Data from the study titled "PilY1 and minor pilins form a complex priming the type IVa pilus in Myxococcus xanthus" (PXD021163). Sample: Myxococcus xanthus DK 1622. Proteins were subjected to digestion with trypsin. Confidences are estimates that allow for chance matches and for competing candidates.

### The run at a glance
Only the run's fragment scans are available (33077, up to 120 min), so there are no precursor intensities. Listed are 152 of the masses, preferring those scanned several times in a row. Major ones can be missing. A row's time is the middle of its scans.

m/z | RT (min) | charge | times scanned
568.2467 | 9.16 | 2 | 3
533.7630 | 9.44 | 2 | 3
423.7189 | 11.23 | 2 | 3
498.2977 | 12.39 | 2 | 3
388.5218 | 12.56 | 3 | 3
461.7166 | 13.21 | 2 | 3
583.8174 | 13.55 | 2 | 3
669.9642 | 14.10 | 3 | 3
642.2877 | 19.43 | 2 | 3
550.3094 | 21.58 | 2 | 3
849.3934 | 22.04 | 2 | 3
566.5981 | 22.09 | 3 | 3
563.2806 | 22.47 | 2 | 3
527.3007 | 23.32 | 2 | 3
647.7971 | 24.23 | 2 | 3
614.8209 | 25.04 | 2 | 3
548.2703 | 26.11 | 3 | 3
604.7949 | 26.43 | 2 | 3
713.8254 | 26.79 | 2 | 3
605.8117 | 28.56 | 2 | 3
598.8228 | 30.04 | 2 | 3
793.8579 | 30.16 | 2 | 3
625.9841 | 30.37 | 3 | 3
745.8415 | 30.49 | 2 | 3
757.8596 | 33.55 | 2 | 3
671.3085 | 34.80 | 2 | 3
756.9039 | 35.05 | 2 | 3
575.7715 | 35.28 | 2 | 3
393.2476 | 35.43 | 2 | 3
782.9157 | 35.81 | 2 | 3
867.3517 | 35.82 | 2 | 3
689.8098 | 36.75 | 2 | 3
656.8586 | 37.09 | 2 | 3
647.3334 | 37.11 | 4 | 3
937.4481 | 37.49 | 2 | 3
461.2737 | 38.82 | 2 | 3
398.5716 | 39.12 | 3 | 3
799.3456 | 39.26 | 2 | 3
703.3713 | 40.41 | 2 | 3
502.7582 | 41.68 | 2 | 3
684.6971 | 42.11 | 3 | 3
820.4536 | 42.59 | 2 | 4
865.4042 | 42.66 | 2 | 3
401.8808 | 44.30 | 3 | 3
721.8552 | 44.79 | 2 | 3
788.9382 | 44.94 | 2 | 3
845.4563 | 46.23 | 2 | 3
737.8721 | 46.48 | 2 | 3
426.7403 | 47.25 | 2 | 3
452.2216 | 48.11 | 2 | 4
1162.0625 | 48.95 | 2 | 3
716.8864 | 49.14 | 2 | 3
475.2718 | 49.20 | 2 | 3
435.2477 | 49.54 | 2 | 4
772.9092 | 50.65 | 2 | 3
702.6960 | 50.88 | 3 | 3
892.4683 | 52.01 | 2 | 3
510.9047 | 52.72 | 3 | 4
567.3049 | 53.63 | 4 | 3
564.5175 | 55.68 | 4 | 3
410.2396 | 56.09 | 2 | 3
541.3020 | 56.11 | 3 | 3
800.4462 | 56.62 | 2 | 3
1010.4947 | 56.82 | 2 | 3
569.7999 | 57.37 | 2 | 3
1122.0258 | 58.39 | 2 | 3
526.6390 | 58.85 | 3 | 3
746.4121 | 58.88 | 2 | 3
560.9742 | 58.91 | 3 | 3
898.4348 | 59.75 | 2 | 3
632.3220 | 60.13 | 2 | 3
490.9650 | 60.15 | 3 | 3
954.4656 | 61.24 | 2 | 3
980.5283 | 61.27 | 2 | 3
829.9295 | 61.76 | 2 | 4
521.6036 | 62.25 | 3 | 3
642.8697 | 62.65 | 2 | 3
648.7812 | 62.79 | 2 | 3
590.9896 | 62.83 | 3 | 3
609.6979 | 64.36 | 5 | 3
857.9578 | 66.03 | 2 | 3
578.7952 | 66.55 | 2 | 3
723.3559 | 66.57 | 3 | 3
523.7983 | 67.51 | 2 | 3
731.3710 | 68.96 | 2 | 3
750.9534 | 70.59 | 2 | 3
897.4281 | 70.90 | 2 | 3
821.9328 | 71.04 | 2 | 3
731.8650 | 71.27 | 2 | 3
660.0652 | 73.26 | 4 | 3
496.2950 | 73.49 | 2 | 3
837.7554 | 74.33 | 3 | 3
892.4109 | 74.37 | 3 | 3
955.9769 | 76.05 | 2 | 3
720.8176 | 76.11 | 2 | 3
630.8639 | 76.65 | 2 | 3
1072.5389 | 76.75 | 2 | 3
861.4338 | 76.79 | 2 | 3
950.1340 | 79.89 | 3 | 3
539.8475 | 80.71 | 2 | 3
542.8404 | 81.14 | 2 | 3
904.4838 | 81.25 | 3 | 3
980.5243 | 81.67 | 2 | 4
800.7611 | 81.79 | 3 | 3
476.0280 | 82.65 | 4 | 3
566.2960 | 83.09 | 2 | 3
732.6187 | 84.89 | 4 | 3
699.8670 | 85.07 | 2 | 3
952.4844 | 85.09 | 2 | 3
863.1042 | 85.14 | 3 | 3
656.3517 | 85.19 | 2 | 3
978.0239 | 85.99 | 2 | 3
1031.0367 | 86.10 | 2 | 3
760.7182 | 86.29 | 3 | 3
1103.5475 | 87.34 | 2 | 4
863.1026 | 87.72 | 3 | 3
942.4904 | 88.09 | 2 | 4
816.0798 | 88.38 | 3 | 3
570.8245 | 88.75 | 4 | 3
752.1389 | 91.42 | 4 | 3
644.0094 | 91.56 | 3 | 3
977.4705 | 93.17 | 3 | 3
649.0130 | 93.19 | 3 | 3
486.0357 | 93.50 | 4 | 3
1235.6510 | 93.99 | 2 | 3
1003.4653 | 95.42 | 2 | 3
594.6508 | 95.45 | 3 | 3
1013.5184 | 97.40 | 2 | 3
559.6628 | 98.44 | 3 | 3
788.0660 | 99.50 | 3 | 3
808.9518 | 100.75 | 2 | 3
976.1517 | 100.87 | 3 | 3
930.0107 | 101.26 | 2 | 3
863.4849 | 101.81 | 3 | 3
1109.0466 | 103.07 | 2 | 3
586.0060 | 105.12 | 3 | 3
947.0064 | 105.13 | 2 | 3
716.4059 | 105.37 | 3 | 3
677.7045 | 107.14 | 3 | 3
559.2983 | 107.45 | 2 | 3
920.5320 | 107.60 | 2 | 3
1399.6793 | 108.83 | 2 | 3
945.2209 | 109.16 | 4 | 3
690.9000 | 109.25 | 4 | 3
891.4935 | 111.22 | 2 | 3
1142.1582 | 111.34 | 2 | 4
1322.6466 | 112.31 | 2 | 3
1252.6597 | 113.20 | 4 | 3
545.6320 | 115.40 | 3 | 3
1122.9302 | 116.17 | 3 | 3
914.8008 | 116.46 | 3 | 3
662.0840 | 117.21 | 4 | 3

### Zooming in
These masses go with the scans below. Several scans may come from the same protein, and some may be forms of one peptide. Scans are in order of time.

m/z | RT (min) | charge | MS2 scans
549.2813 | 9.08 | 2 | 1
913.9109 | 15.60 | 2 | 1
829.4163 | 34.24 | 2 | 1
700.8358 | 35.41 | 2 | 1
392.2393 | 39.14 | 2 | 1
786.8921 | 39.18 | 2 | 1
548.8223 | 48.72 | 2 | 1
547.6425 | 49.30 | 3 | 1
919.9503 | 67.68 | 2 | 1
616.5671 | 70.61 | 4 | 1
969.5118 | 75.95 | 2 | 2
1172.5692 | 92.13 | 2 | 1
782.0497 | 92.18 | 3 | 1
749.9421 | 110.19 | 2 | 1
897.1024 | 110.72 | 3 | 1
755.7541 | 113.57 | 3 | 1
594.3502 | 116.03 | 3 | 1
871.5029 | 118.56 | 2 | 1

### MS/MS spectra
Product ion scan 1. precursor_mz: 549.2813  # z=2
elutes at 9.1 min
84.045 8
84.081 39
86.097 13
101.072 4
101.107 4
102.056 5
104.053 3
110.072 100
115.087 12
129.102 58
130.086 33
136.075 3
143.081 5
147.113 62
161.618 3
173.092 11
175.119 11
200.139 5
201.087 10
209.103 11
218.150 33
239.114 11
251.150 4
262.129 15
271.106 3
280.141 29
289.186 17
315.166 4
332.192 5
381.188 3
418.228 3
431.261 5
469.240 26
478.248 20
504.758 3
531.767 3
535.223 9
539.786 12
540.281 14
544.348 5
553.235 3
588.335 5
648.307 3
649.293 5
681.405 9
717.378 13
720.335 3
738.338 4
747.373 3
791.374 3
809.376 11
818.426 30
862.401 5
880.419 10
Best hit: AAHTEGLEAAK, confident
Source protein: Tryptophan synthase alpha chain (trpA, Q1CZH2)
Fragment assignments: y1 at 147.113, y2 at 218.150, y3 at 289.186, y4 at 418.228, y6 at 588.335, y7 at 717.378, y8 at 818.426, y9++ at 478.248, b2 at 143.081, b3 at 280.141, b4 at 381.188, b8 at 809.376, b9 at 880.419, y1-H2O at 129.102, y1-NH3 at 130.086, y2-H2O at 200.139, y9-H2O++ at 469.240, y10-H2O++ at 504.758, b3-H2O at 262.129, b8-H2O at 791.374, b9-H2O at 862.401, a2 at 115.087, precursor-H2O++ at 540.281, EA-CO internal at 173.092, EA internal at 201.087, AH internal at 209.103, HT internal at 239.114, immonium E-H2O at 84.045, immonium K-NH3 at 84.081, immonium L/I at 86.097, immonium K at 101.107, immonium E at 102.056, immonium H at 110.072

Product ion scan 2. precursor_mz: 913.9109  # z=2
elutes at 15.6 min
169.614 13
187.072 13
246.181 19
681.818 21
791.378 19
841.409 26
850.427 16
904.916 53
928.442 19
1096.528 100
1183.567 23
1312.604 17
Best hit: QAEGEESPASGPASEQPR, fairly confident
Source protein: Conserved domain protein (MXAN_2531, Q1D9C3)
Fragment assignments: y8 at 841.409, y9 at 928.442, y11 at 1096.528, y12 at 1183.567, y13 at 1312.604, EG internal at 187.072

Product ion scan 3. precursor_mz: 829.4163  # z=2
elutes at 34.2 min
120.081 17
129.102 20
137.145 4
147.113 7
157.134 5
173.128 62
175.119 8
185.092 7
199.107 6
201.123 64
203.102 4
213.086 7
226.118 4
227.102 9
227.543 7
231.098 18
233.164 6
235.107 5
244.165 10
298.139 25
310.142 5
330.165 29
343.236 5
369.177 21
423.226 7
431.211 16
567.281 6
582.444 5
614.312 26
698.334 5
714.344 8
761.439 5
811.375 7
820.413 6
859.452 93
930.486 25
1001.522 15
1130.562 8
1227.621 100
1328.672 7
Best hit: TVETPEAAPAVDSSGVK, confident
Source protein: Non-ribosomal peptide synthase/polyketide synthase Ta1 (MXAN_3935, Q1D5F8)
Fragment assignments: y1 at 147.113, y9 at 859.452, y10 at 930.486, y11 at 1001.522, y12 at 1130.562, y13 at 1227.621, y13++ at 614.312, y14 at 1328.672, b2 at 201.123, b3 at 330.165, b4 at 431.211, y1-H2O at 129.102, a2 at 173.128, precursor-H2O++ at 820.413, TP internal at 199.107, ET-CO internal at 203.102, ET-H2O internal at 213.086, PE internal at 227.102, ET internal at 231.098, PEA internal at 298.139, PEAA internal at 369.177

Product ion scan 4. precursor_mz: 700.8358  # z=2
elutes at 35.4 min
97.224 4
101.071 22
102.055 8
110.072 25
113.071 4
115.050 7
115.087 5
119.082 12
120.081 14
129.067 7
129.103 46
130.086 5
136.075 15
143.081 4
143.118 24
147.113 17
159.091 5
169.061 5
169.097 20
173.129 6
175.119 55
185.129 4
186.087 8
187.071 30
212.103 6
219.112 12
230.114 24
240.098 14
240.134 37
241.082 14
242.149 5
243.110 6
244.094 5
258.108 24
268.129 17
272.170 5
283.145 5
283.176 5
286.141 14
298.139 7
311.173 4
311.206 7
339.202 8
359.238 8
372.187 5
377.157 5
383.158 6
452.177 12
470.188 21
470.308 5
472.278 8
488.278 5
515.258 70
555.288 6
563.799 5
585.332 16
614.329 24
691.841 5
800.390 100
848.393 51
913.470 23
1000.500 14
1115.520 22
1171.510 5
Best hit: EGVDSIGEVPQDR, confident
Source protein: Non-ribosomal peptide synthase/polyketide synthase Ta1 (MXAN_3935, Q1D5F8)
Fragment assignments: y1 at 175.119, y4 at 515.258, y5 at 614.329, y6++ at 372.187, y7 at 800.390, y8 at 913.470, y9 at 1000.500, y10 at 1115.520, b2 at 187.071, b3 at 286.141, b2-H2O at 169.061, b3-H2O at 268.129, b4-H2O at 383.158, b5-H2O at 470.188, a1 at 102.055, precursor-H2O++ at 691.841, QD internal at 244.094, immonium Q at 101.071

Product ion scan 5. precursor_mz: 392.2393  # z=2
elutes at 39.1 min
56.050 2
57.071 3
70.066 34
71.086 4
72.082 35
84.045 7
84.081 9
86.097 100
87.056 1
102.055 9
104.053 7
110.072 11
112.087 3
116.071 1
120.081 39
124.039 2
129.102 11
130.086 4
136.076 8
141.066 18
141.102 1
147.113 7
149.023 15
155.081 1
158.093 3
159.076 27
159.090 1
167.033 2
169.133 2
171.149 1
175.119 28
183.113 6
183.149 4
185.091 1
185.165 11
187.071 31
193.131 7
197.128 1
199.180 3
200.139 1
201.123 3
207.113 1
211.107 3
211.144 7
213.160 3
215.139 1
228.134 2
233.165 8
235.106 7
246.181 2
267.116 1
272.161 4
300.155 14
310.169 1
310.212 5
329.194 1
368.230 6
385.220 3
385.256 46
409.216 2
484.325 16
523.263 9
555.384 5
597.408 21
Best hit: GELVPLR, confident
Source protein: PilT-like protein (Q8VQX8)
Fragment assignments: y1 at 175.119, y3 at 385.256, y4 at 484.325, y5 at 597.408, b2 at 187.071, b3 at 300.155, y1-NH3 at 158.093, y3-NH3 at 368.230, a2 at 159.076, a3 at 272.161, VP-CO internal at 169.133, PL-CO internal at 183.149, LV-CO internal at 185.165, VP internal at 197.128, PL internal at 211.144, LV internal at 213.160, LVP internal at 310.212, immonium P at 70.066, immonium V at 72.082, immonium E-H2O at 84.045, immonium L/I at 86.097, immonium E at 102.055, immonium R-NH3 at 112.087

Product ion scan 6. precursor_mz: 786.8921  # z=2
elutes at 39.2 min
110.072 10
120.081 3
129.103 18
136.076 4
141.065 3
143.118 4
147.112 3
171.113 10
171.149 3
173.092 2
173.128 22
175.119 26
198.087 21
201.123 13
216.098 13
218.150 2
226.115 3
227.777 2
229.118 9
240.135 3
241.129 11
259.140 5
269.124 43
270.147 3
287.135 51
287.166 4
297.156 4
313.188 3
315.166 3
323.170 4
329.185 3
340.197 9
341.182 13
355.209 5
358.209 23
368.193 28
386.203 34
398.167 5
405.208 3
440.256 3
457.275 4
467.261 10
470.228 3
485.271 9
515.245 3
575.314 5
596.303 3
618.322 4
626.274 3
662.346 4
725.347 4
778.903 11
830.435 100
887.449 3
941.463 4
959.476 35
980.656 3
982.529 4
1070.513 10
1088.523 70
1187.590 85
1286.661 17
Best hit: GGTAVVEEPASGLTER, fairly confident
Source protein: Non-ribosomal peptide synthase/polyketide synthase Ta1 (MXAN_3935, Q1D5F8)
Fragment assignments: y1 at 175.119, y3 at 405.208, y5 at 575.314, y6 at 662.346, y8 at 830.435, y9 at 959.476, y10 at 1088.523, y11 at 1187.590, y12 at 1286.661, b3 at 216.098, b4 at 287.135, b5 at 386.203, b6 at 485.271, y9-H2O at 941.463, y10-H2O at 1070.513, b3-H2O at 198.087, b4-H2O at 269.124, b5-H2O at 368.193, b6-H2O at 467.261, b7-H2O at 596.303, b8-H2O at 725.347, a4 at 259.140, a5 at 358.209, a6 at 457.275, AV-CO internal at 143.118, AV internal at 171.113, TA internal at 173.092, VE-CO internal at 201.123, VE internal at 229.118

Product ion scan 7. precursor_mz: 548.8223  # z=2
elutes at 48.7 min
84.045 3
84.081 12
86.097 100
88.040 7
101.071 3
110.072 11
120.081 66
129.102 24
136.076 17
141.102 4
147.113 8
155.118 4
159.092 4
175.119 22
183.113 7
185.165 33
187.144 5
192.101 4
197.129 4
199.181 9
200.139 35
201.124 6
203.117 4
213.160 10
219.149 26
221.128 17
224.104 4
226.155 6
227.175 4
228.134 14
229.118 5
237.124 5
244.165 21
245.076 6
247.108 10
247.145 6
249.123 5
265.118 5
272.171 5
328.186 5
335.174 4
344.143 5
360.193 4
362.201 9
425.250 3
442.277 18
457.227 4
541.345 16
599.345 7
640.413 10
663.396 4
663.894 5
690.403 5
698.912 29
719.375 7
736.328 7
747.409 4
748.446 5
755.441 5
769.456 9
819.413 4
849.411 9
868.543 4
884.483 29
Best hit: VLDEVVPAVR, confident
Source protein: Tryptophan synthase alpha chain (trpA, Q1CZH2)
Fragment assignments: y1 at 175.119, y4 at 442.277, y5 at 541.345, y6 at 640.413, y7 at 769.456, y8 at 884.483, b2 at 213.160, b3 at 328.186, b4 at 457.227, y4-NH3 at 425.250, a2 at 185.165, DEV internal at 344.143, immonium E-H2O at 84.045, immonium L/I at 86.097, immonium D at 88.040

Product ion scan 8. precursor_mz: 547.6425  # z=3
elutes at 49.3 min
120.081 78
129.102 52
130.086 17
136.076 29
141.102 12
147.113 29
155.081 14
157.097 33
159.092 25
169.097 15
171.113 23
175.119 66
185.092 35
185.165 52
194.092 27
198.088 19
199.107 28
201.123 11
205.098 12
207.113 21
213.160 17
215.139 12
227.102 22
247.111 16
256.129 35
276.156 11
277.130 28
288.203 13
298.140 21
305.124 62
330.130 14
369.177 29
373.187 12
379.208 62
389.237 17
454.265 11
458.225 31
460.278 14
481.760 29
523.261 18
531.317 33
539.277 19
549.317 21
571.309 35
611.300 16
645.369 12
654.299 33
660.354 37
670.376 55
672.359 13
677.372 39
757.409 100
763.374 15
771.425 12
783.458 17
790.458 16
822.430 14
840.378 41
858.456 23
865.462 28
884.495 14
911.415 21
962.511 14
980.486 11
Best hit: LVKDDVITPEAALEK, confident
Source protein: PilT-like protein (Q8VQX8)
Fragment assignments: y1 at 147.113, y2 at 276.156, y3 at 389.237, y4 at 460.278, y5 at 531.317, y6 at 660.354, y7 at 757.409, y7++ at 379.208, y8 at 858.456, b2 at 213.160, b5 at 571.309, b6 at 670.376, b7 at 783.458, y1-H2O at 129.102, y1-NH3 at 130.086, a2 at 185.165, PEA internal at 298.140, DDV internal at 330.130, PEAA internal at 369.177, VKDD internal at 458.225, PEAALE internal at 611.300

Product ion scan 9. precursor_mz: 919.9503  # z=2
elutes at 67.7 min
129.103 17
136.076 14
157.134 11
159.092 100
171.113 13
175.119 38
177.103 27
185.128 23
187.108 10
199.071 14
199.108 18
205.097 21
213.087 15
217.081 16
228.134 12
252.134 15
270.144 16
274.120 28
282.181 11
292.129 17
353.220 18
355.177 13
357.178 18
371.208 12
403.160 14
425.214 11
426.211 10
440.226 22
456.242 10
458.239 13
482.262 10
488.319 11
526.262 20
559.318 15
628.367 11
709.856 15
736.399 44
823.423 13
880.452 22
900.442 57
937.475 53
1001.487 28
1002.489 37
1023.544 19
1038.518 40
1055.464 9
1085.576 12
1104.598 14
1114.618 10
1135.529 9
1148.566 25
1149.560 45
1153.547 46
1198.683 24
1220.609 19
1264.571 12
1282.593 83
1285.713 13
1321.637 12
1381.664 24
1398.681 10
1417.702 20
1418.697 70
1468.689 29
Best hit: LAWSVEDTGGSPITSYR, confident
Source protein: Fibronectin type III domain protein (MXAN_4796, Q1D315)
Fragment assignments: y1 at 175.119, y3 at 425.214, y4 at 526.262, y6 at 736.399, y7 at 823.423, y8 at 880.452, y9 at 937.475, y10 at 1038.518, y11 at 1153.547, y12 at 1282.593, y13 at 1381.664, y14 at 1468.689, b2 at 185.128, b3 at 371.208, b4 at 458.239, y11-H2O at 1135.529, y12-H2O at 1264.571, b4-H2O at 440.226, a2 at 157.134, SV internal at 187.108, DT-H2O internal at 199.071, DT internal at 217.081, WS internal at 274.120, immonium Y at 136.076, immonium W at 159.092

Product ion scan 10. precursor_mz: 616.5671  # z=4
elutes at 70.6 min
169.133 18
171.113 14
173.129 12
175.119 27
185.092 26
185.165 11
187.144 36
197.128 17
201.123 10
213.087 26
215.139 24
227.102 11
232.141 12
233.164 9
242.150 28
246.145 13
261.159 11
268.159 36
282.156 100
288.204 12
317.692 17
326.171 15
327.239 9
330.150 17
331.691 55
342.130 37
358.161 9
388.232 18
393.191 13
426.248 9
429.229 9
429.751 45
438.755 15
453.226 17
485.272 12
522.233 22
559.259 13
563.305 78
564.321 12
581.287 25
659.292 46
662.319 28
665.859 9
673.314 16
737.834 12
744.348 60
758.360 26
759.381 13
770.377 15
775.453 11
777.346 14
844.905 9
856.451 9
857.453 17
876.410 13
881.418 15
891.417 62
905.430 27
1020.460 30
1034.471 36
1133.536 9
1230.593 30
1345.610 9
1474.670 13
Best hit: TRPAHVLTIEDPVEFVHESMR, confident
Source protein: PilT-like protein (Q8VQX8)
Fragment assignments: y1 at 175.119, y3 at 393.191, y4 at 522.233, y5 at 659.292, y5++ at 330.150, y6 at 758.360, y7 at 905.430, y8 at 1034.471, y9 at 1133.536, y10 at 1230.593, y11 at 1345.610, y11++ at 673.314, y12 at 1474.670, y12++ at 737.834, y14++ at 844.905, b4 at 426.248, b5 at 563.305, b5++ at 282.156, b6++ at 331.691, b7 at 775.453, b7++ at 388.232, b8++ at 438.755, b12++ at 665.859, b8-H2O++ at 429.751, PV-CO internal at 169.133, DP-CO internal at 185.092, LT-CO internal at 187.144, PV internal at 197.128, DP internal at 213.087, LT internal at 215.139, PVE internal at 326.171, EDP internal at 342.130, IED internal at 358.161

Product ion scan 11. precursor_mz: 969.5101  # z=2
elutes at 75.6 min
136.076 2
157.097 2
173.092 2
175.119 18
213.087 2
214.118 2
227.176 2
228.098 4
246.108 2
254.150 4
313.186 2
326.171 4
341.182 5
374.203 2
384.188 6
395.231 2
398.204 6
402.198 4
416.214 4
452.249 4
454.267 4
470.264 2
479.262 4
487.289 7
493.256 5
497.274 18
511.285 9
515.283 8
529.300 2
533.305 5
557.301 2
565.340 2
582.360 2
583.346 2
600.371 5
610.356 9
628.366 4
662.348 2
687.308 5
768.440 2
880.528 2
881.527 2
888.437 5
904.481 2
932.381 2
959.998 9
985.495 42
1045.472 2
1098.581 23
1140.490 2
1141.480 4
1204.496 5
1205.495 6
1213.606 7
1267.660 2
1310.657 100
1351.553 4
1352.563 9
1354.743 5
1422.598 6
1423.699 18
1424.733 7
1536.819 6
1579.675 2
Best hit: GVSGTILPDLPPEESASLR, confident
Source protein: Tryptophan synthase alpha chain (trpA, Q1CZH2)
Fragment assignments: y1 at 175.119, y5 at 533.305, y6 at 662.348, y8 at 888.437, y9 at 985.495, y9++ at 493.256, y10 at 1098.581, y11 at 1213.606, y12 at 1310.657, y14 at 1536.819, b2 at 157.097, b5 at 402.198, b6 at 515.283, b7 at 628.366, b5-H2O at 384.188, b6-H2O at 497.274, b7-H2O at 610.356, a5 at 374.203, a6 at 487.289, a7 at 600.371, PD internal at 213.087, IL internal at 227.176, SGT-H2O internal at 228.098, SGT internal at 246.108, LPD internal at 326.171

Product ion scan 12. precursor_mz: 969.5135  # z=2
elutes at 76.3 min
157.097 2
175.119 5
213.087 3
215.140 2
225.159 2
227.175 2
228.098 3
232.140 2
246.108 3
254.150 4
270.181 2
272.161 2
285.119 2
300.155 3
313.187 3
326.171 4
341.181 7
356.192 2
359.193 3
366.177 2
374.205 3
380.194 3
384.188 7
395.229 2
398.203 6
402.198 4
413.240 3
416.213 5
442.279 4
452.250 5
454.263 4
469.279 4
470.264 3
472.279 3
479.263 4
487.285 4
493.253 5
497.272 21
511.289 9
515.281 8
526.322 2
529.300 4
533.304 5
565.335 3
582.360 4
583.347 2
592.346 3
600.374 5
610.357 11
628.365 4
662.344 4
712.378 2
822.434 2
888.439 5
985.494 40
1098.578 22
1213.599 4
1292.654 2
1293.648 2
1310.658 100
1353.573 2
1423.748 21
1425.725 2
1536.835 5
Same precursor as scan 11. The peaks in common include scan 11's y6, y8, y9, y9++, y10, y11, y12 and y14.
Best hit: GVSGTILPDLPPEESASLR, confident
Source protein: Tryptophan synthase alpha chain (trpA, Q1CZH2)
Fragment assignments: y1 at 175.119, y5 at 533.304, y6 at 662.344, y8 at 888.439, y9 at 985.494, y9++ at 493.253, y10 at 1098.578, y11 at 1213.599, y12 at 1310.658, y13 at 1423.748, y13++ at 712.378, y14 at 1536.835, b2 at 157.097, b5 at 402.198, b6 at 515.281, b7 at 628.365, y12-H2O at 1292.654, b5-H2O at 384.188, b6-H2O at 497.272, b7-H2O at 610.357, b9-H2O at 822.434, a5 at 374.205, a6 at 487.285, a7 at 600.374, PD internal at 213.087, TI internal at 215.140, IL internal at 227.175, SGT-H2O internal at 228.098, SGT internal at 246.108, GTI-H2O internal at 254.150, GTI internal at 272.161, LPD internal at 326.171, SGTI internal at 359.193, y12-H2O isotope at 1293.648

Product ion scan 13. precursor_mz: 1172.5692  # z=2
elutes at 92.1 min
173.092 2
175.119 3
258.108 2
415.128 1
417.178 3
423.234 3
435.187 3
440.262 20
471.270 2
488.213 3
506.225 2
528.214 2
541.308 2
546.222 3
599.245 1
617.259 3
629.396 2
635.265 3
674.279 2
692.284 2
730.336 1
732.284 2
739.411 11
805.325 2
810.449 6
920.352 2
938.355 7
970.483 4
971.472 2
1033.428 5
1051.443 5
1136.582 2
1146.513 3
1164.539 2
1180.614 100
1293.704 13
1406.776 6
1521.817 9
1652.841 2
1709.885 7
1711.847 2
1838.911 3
Best hit: ATFDAEGMDLIPLC[Carbamidomethyl]APTTPPAR, confident
Source protein: Tryptophan synthase alpha chain (trpA, Q1CZH2)
Fragment assignments: y1 at 175.119, y4 at 440.262, y5 at 541.308, y7 at 739.411, y8 at 810.449, y9 at 970.483, y11 at 1180.614, y12 at 1293.704, y13 at 1406.776, y14 at 1521.817, y15 at 1652.841, y16 at 1709.885, y17 at 1838.911, b2 at 173.092, b4 at 435.187, b5 at 506.225, b6 at 635.265, b7 at 692.284, b9 at 938.355, b10 at 1051.443, b11 at 1164.539, y4-NH3 at 423.234, b4-H2O at 417.178, b5-H2O at 488.213, b6-H2O at 617.259, b7-H2O at 674.279, b8-H2O at 805.325, b9-H2O at 920.352, b10-H2O at 1033.428, b11-H2O at 1146.513, AEG internal at 258.108

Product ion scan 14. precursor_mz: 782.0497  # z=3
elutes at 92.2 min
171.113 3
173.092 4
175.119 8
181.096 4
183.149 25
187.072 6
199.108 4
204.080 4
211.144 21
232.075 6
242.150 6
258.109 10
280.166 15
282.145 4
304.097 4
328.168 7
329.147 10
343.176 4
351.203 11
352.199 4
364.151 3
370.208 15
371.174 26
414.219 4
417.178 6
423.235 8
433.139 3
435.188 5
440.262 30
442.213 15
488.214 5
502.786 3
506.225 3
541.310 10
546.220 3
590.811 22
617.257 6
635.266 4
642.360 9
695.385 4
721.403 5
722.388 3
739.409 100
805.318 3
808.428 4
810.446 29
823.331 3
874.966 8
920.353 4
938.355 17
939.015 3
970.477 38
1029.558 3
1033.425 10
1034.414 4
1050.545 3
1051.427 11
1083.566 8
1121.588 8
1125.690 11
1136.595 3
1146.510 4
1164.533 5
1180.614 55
The same neutral mass as scan 13, in a different charge state and at about the same time. Shared peaks include that scan's b11, y1, y4, y5, y7, y8, y9 and y11.
Best hit: ATFDAEGMDLIPLC[Carbamidomethyl]APTTPPAR, confident
Source protein: Tryptophan synthase alpha chain (trpA, Q1CZH2)
Fragment assignments: y1 at 175.119, y4 at 440.262, y5 at 541.310, y6 at 642.360, y7 at 739.409, y7++ at 370.208, y8 at 810.446, y9 at 970.477, y10 at 1083.566, y11 at 1180.614, y11++ at 590.811, b2 at 173.092, b4 at 435.188, b5 at 506.225, b6 at 635.266, b8 at 823.331, b9 at 938.355, b11 at 1164.533, y4-NH3 at 423.235, y7-H2O at 721.403, y7-NH3 at 722.388, y13-NH3++ at 695.385, b4-H2O at 417.178, b5-H2O at 488.214, b6-H2O at 617.257, b8-H2O at 805.318, b9-H2O at 920.353, b10-H2O at 1033.425, b11-H2O at 1146.510, PT-CO internal at 171.113, PT-H2O internal at 181.096, IP-CO internal at 183.149, DA internal at 187.072, PT internal at 199.108, C[Carbamidomethyl]A-CO internal at 204.080, IP internal at 211.144, C[Carbamidomethyl]A internal at 232.075, AEG internal at 258.109, GMD internal at 304.097, TFD internal at 364.151, PLC[Carbamidomethyl] internal at 371.174, EGMD internal at 433.139, PLC[Carbamidomethyl]A internal at 442.213

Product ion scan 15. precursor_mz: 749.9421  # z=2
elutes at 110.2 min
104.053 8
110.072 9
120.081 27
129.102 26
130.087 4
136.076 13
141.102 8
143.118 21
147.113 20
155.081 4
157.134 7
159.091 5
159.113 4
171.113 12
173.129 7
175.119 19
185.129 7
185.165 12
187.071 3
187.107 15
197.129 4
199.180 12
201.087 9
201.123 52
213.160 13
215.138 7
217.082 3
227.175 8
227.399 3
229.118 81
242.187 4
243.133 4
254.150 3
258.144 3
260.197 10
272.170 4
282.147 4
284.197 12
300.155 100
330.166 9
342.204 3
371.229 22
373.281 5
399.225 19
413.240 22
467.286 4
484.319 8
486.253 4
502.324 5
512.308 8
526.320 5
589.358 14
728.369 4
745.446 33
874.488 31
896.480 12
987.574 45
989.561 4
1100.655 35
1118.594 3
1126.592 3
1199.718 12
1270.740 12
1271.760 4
Best hit: VEAVLLEGVSELLK, confident
Source protein: Non-ribosomal peptide synthase/polyketide synthase Ta1 (MXAN_3935, Q1D5F8)
Fragment assignments: y1 at 147.113, y2 at 260.197, y3 at 373.281, y4 at 502.324, y5 at 589.358, y7 at 745.446, y8 at 874.488, y9 at 987.574, y10 at 1100.655, y11 at 1199.718, b2 at 229.118, b3 at 300.155, b4 at 399.225, b5 at 512.308, b11 at 1126.592, y1-H2O at 129.102, y1-NH3 at 130.087, y2-H2O at 242.187, b3-H2O at 282.147, a2 at 201.123, a4 at 371.229, AV-CO internal at 143.118, VS-CO internal at 159.113, AV internal at 171.113, VL-CO internal at 185.165, EG internal at 187.071, VS internal at 187.107, LL-CO internal at 199.180, EA internal at 201.087, VL internal at 213.160, LE-CO internal at 215.138, SE internal at 217.082, LL internal at 227.175, LE internal at 243.133, AVL internal at 284.197, SEL internal at 330.166, EAVL internal at 413.240

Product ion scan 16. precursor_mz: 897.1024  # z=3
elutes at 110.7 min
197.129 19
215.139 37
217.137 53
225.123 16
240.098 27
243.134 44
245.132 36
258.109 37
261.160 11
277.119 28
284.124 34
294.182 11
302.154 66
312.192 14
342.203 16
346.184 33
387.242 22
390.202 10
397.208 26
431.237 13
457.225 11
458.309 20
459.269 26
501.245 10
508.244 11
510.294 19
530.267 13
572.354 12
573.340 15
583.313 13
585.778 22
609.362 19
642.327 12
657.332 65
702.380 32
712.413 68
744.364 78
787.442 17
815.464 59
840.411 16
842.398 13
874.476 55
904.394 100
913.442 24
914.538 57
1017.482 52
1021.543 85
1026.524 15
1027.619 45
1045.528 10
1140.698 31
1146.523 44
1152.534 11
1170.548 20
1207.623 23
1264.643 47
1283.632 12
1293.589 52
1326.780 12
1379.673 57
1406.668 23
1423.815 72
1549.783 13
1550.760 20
Best hit: EQPLTAAEMQALLFEIC[Carbamidomethyl]SPEQQR, confident
Source protein: PilT-like protein (Q8VQX8)
Fragment assignments: y3 at 431.237, y5 at 657.332, y6 at 744.364, y7 at 904.394, y8 at 1017.482, y9 at 1146.523, y10 at 1293.589, y11 at 1406.668, b2 at 258.109, b8 at 840.411, b11 at 1170.548, b12 at 1283.632, b2-H2O at 240.098, b11-H2O at 1152.534, PLT-H2O internal at 294.182, PLT internal at 312.192, LFE internal at 390.202, PLTAAE internal at 583.313
Likely also present: MLGLDGWFSTNILGNR (2+), giving b2 at 245.132, b3 at 302.154, y3 at 346.184, y4 at 459.269, b5 at 530.267, y5 at 572.354, y7 at 787.442, y8 at 874.476, y9 at 1021.543, y10 at 1207.623, y11 at 1264.643, y12 at 1379.673, y14 at 1549.783

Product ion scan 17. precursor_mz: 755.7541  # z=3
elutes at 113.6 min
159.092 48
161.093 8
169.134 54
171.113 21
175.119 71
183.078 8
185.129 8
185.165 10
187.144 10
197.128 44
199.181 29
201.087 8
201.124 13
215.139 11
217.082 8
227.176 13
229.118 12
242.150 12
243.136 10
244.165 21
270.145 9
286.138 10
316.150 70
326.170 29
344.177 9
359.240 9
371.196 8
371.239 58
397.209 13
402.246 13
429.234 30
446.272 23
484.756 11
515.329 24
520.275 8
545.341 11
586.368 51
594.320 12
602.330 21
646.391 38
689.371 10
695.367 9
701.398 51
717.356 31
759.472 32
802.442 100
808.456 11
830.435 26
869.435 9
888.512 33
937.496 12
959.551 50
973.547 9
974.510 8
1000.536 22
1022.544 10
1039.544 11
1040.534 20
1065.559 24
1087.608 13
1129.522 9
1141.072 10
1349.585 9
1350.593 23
Best hit: TPAPAGVTLEQLQAELTVSLAR, confident
Source protein: Non-ribosomal peptide synthase/polyketide synthase Ta1 (MXAN_3935, Q1D5F8)
Fragment assignments: y1 at 175.119, y3 at 359.240, y4 at 446.272, y5 at 545.341, y6 at 646.391, y7 at 759.472, y8 at 888.512, y9 at 959.551, y10 at 1087.608, b3 at 270.145, b7 at 594.320, b8 at 695.367, b9 at 808.456, b10 at 937.496, b11 at 1065.559, a2 at 171.113, a3 at 242.150
Likely also present: STWNFHLGGEYGITDALQVR (3+), giving y3 at 402.246, y4 at 515.329, y5 at 586.368, y6 at 701.398, y7 at 802.442, b12 at 1349.585

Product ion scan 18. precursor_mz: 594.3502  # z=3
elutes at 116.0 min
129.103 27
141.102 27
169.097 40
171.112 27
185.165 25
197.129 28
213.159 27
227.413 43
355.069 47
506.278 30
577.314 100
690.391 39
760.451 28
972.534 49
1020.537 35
Best hit: VAALEILVGGPAIASMIR, fairly confident
Source protein: PilT-like protein (Q8VQX8)
Fragment assignments: y4 at 506.278, y5 at 577.314, y6 at 690.391, y10 at 972.534, b2 at 171.112, PA-CO internal at 141.102, PA internal at 169.097, LV-CO internal at 185.165, LV internal at 213.159

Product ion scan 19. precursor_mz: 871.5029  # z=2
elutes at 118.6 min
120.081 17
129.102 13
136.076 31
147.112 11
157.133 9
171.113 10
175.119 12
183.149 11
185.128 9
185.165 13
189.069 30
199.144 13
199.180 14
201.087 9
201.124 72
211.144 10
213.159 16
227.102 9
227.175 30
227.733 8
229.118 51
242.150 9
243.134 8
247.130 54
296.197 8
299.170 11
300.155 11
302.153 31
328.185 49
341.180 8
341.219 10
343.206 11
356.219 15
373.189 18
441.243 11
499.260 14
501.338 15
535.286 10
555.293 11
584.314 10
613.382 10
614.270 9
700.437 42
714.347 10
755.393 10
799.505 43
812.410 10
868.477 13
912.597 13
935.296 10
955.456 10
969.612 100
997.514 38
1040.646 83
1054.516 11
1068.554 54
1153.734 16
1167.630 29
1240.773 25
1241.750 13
Best hit: GMLAESLAGIVAQQLIK, fairly confident
Source protein: PilT-like protein (Q8VQX8)
Fragment assignments: y1 at 147.112, y4 at 501.338, y6 at 700.437, y7 at 799.505, y8 at 912.597, y9 at 969.612, y10 at 1040.646, y11 at 1153.734, y12 at 1240.773, b2 at 189.069, b3 at 302.153, b4 at 373.189, y1-H2O at 129.102, b9-H2O at 812.410, LAG internal at 242.150, VAQ internal at 299.170, AGIV internal at 341.219, AQQL internal at 441.243

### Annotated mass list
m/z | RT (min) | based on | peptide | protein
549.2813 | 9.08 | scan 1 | AAHTEGLEAAK | trpA
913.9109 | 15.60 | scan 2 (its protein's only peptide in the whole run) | QAEGEESPASGPASEQPR | Conserved domain protein (Q1D9C3) (rests on one peptide)
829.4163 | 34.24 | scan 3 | TVETPEAAPAVDSSGVK | Non-ribosomal peptide synthase/polyketide synthase Ta1 (Q1D5F8)
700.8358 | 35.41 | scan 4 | EGVDSIGEVPQDR | Non-ribosomal peptide synthase/polyketide synthase Ta1 (Q1D5F8)
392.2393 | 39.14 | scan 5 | GELVPLR | PilT-like protein (Q8VQX8)
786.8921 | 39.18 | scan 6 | GGTAVVEEPASGLTER | Non-ribosomal peptide synthase/polyketide synthase Ta1 (Q1D5F8)
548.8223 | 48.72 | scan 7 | VLDEVVPAVR | trpA
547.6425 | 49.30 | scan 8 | LVKDDVITPEAALEK | PilT-like protein (Q8VQX8)
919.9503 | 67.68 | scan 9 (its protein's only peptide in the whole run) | LAWSVEDTGGSPITSYR | Fibronectin type III domain protein (Q1D315) (rests on one peptide)
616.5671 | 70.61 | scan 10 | TRPAHVLTIEDPVEFVHESMR | PilT-like protein (Q8VQX8)
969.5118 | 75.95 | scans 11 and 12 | GVSGTILPDLPPEESASLR | trpA
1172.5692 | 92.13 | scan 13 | ATFDAEGMDLIPLC[Carbamidomethyl]APTTPPAR | trpA
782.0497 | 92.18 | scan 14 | ATFDAEGMDLIPLC[Carbamidomethyl]APTTPPAR | trpA
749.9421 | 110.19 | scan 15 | VEAVLLEGVSELLK | Non-ribosomal peptide synthase/polyketide synthase Ta1 (Q1D5F8)
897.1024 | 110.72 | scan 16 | EQPLTAAEMQALLFEIC[Carbamidomethyl]SPEQQR | PilT-like protein (Q8VQX8)
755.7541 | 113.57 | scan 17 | TPAPAGVTLEQLQAELTVSLAR | Non-ribosomal peptide synthase/polyketide synthase Ta1 (Q1D5F8)
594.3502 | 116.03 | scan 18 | VAALEILVGGPAIASMIR | PilT-like protein (Q8VQX8)
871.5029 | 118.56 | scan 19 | GMLAESLAGIVAQQLIK | PilT-like protein (Q8VQX8)

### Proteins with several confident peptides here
- Scans 1, 7, 11, 12, 13 and 14: 4 peptides of Tryptophan synthase alpha chain (trpA, Q1CZH2). These scans cover residues 82-91, 124-164 and 241-251 of its 263 residues.
- Scans 3, 4, 6, 15 and 17: 5 peptides of Non-ribosomal peptide synthase/polyketide synthase Ta1 (MXAN_3935, Q1D5F8). These scans cover residues 3579-3595, 5750-5763, 6409-6424, 8160-8172 and 8856-8877 of its 8982 residues.
- Scans 5, 8, 10, 16, 18 and 19: 6 peptides of PilT-like protein (Q8VQX8). These scans cover residues 35-64, 153-173, 257-273, 281-298 and 327-341 of its 369 residues.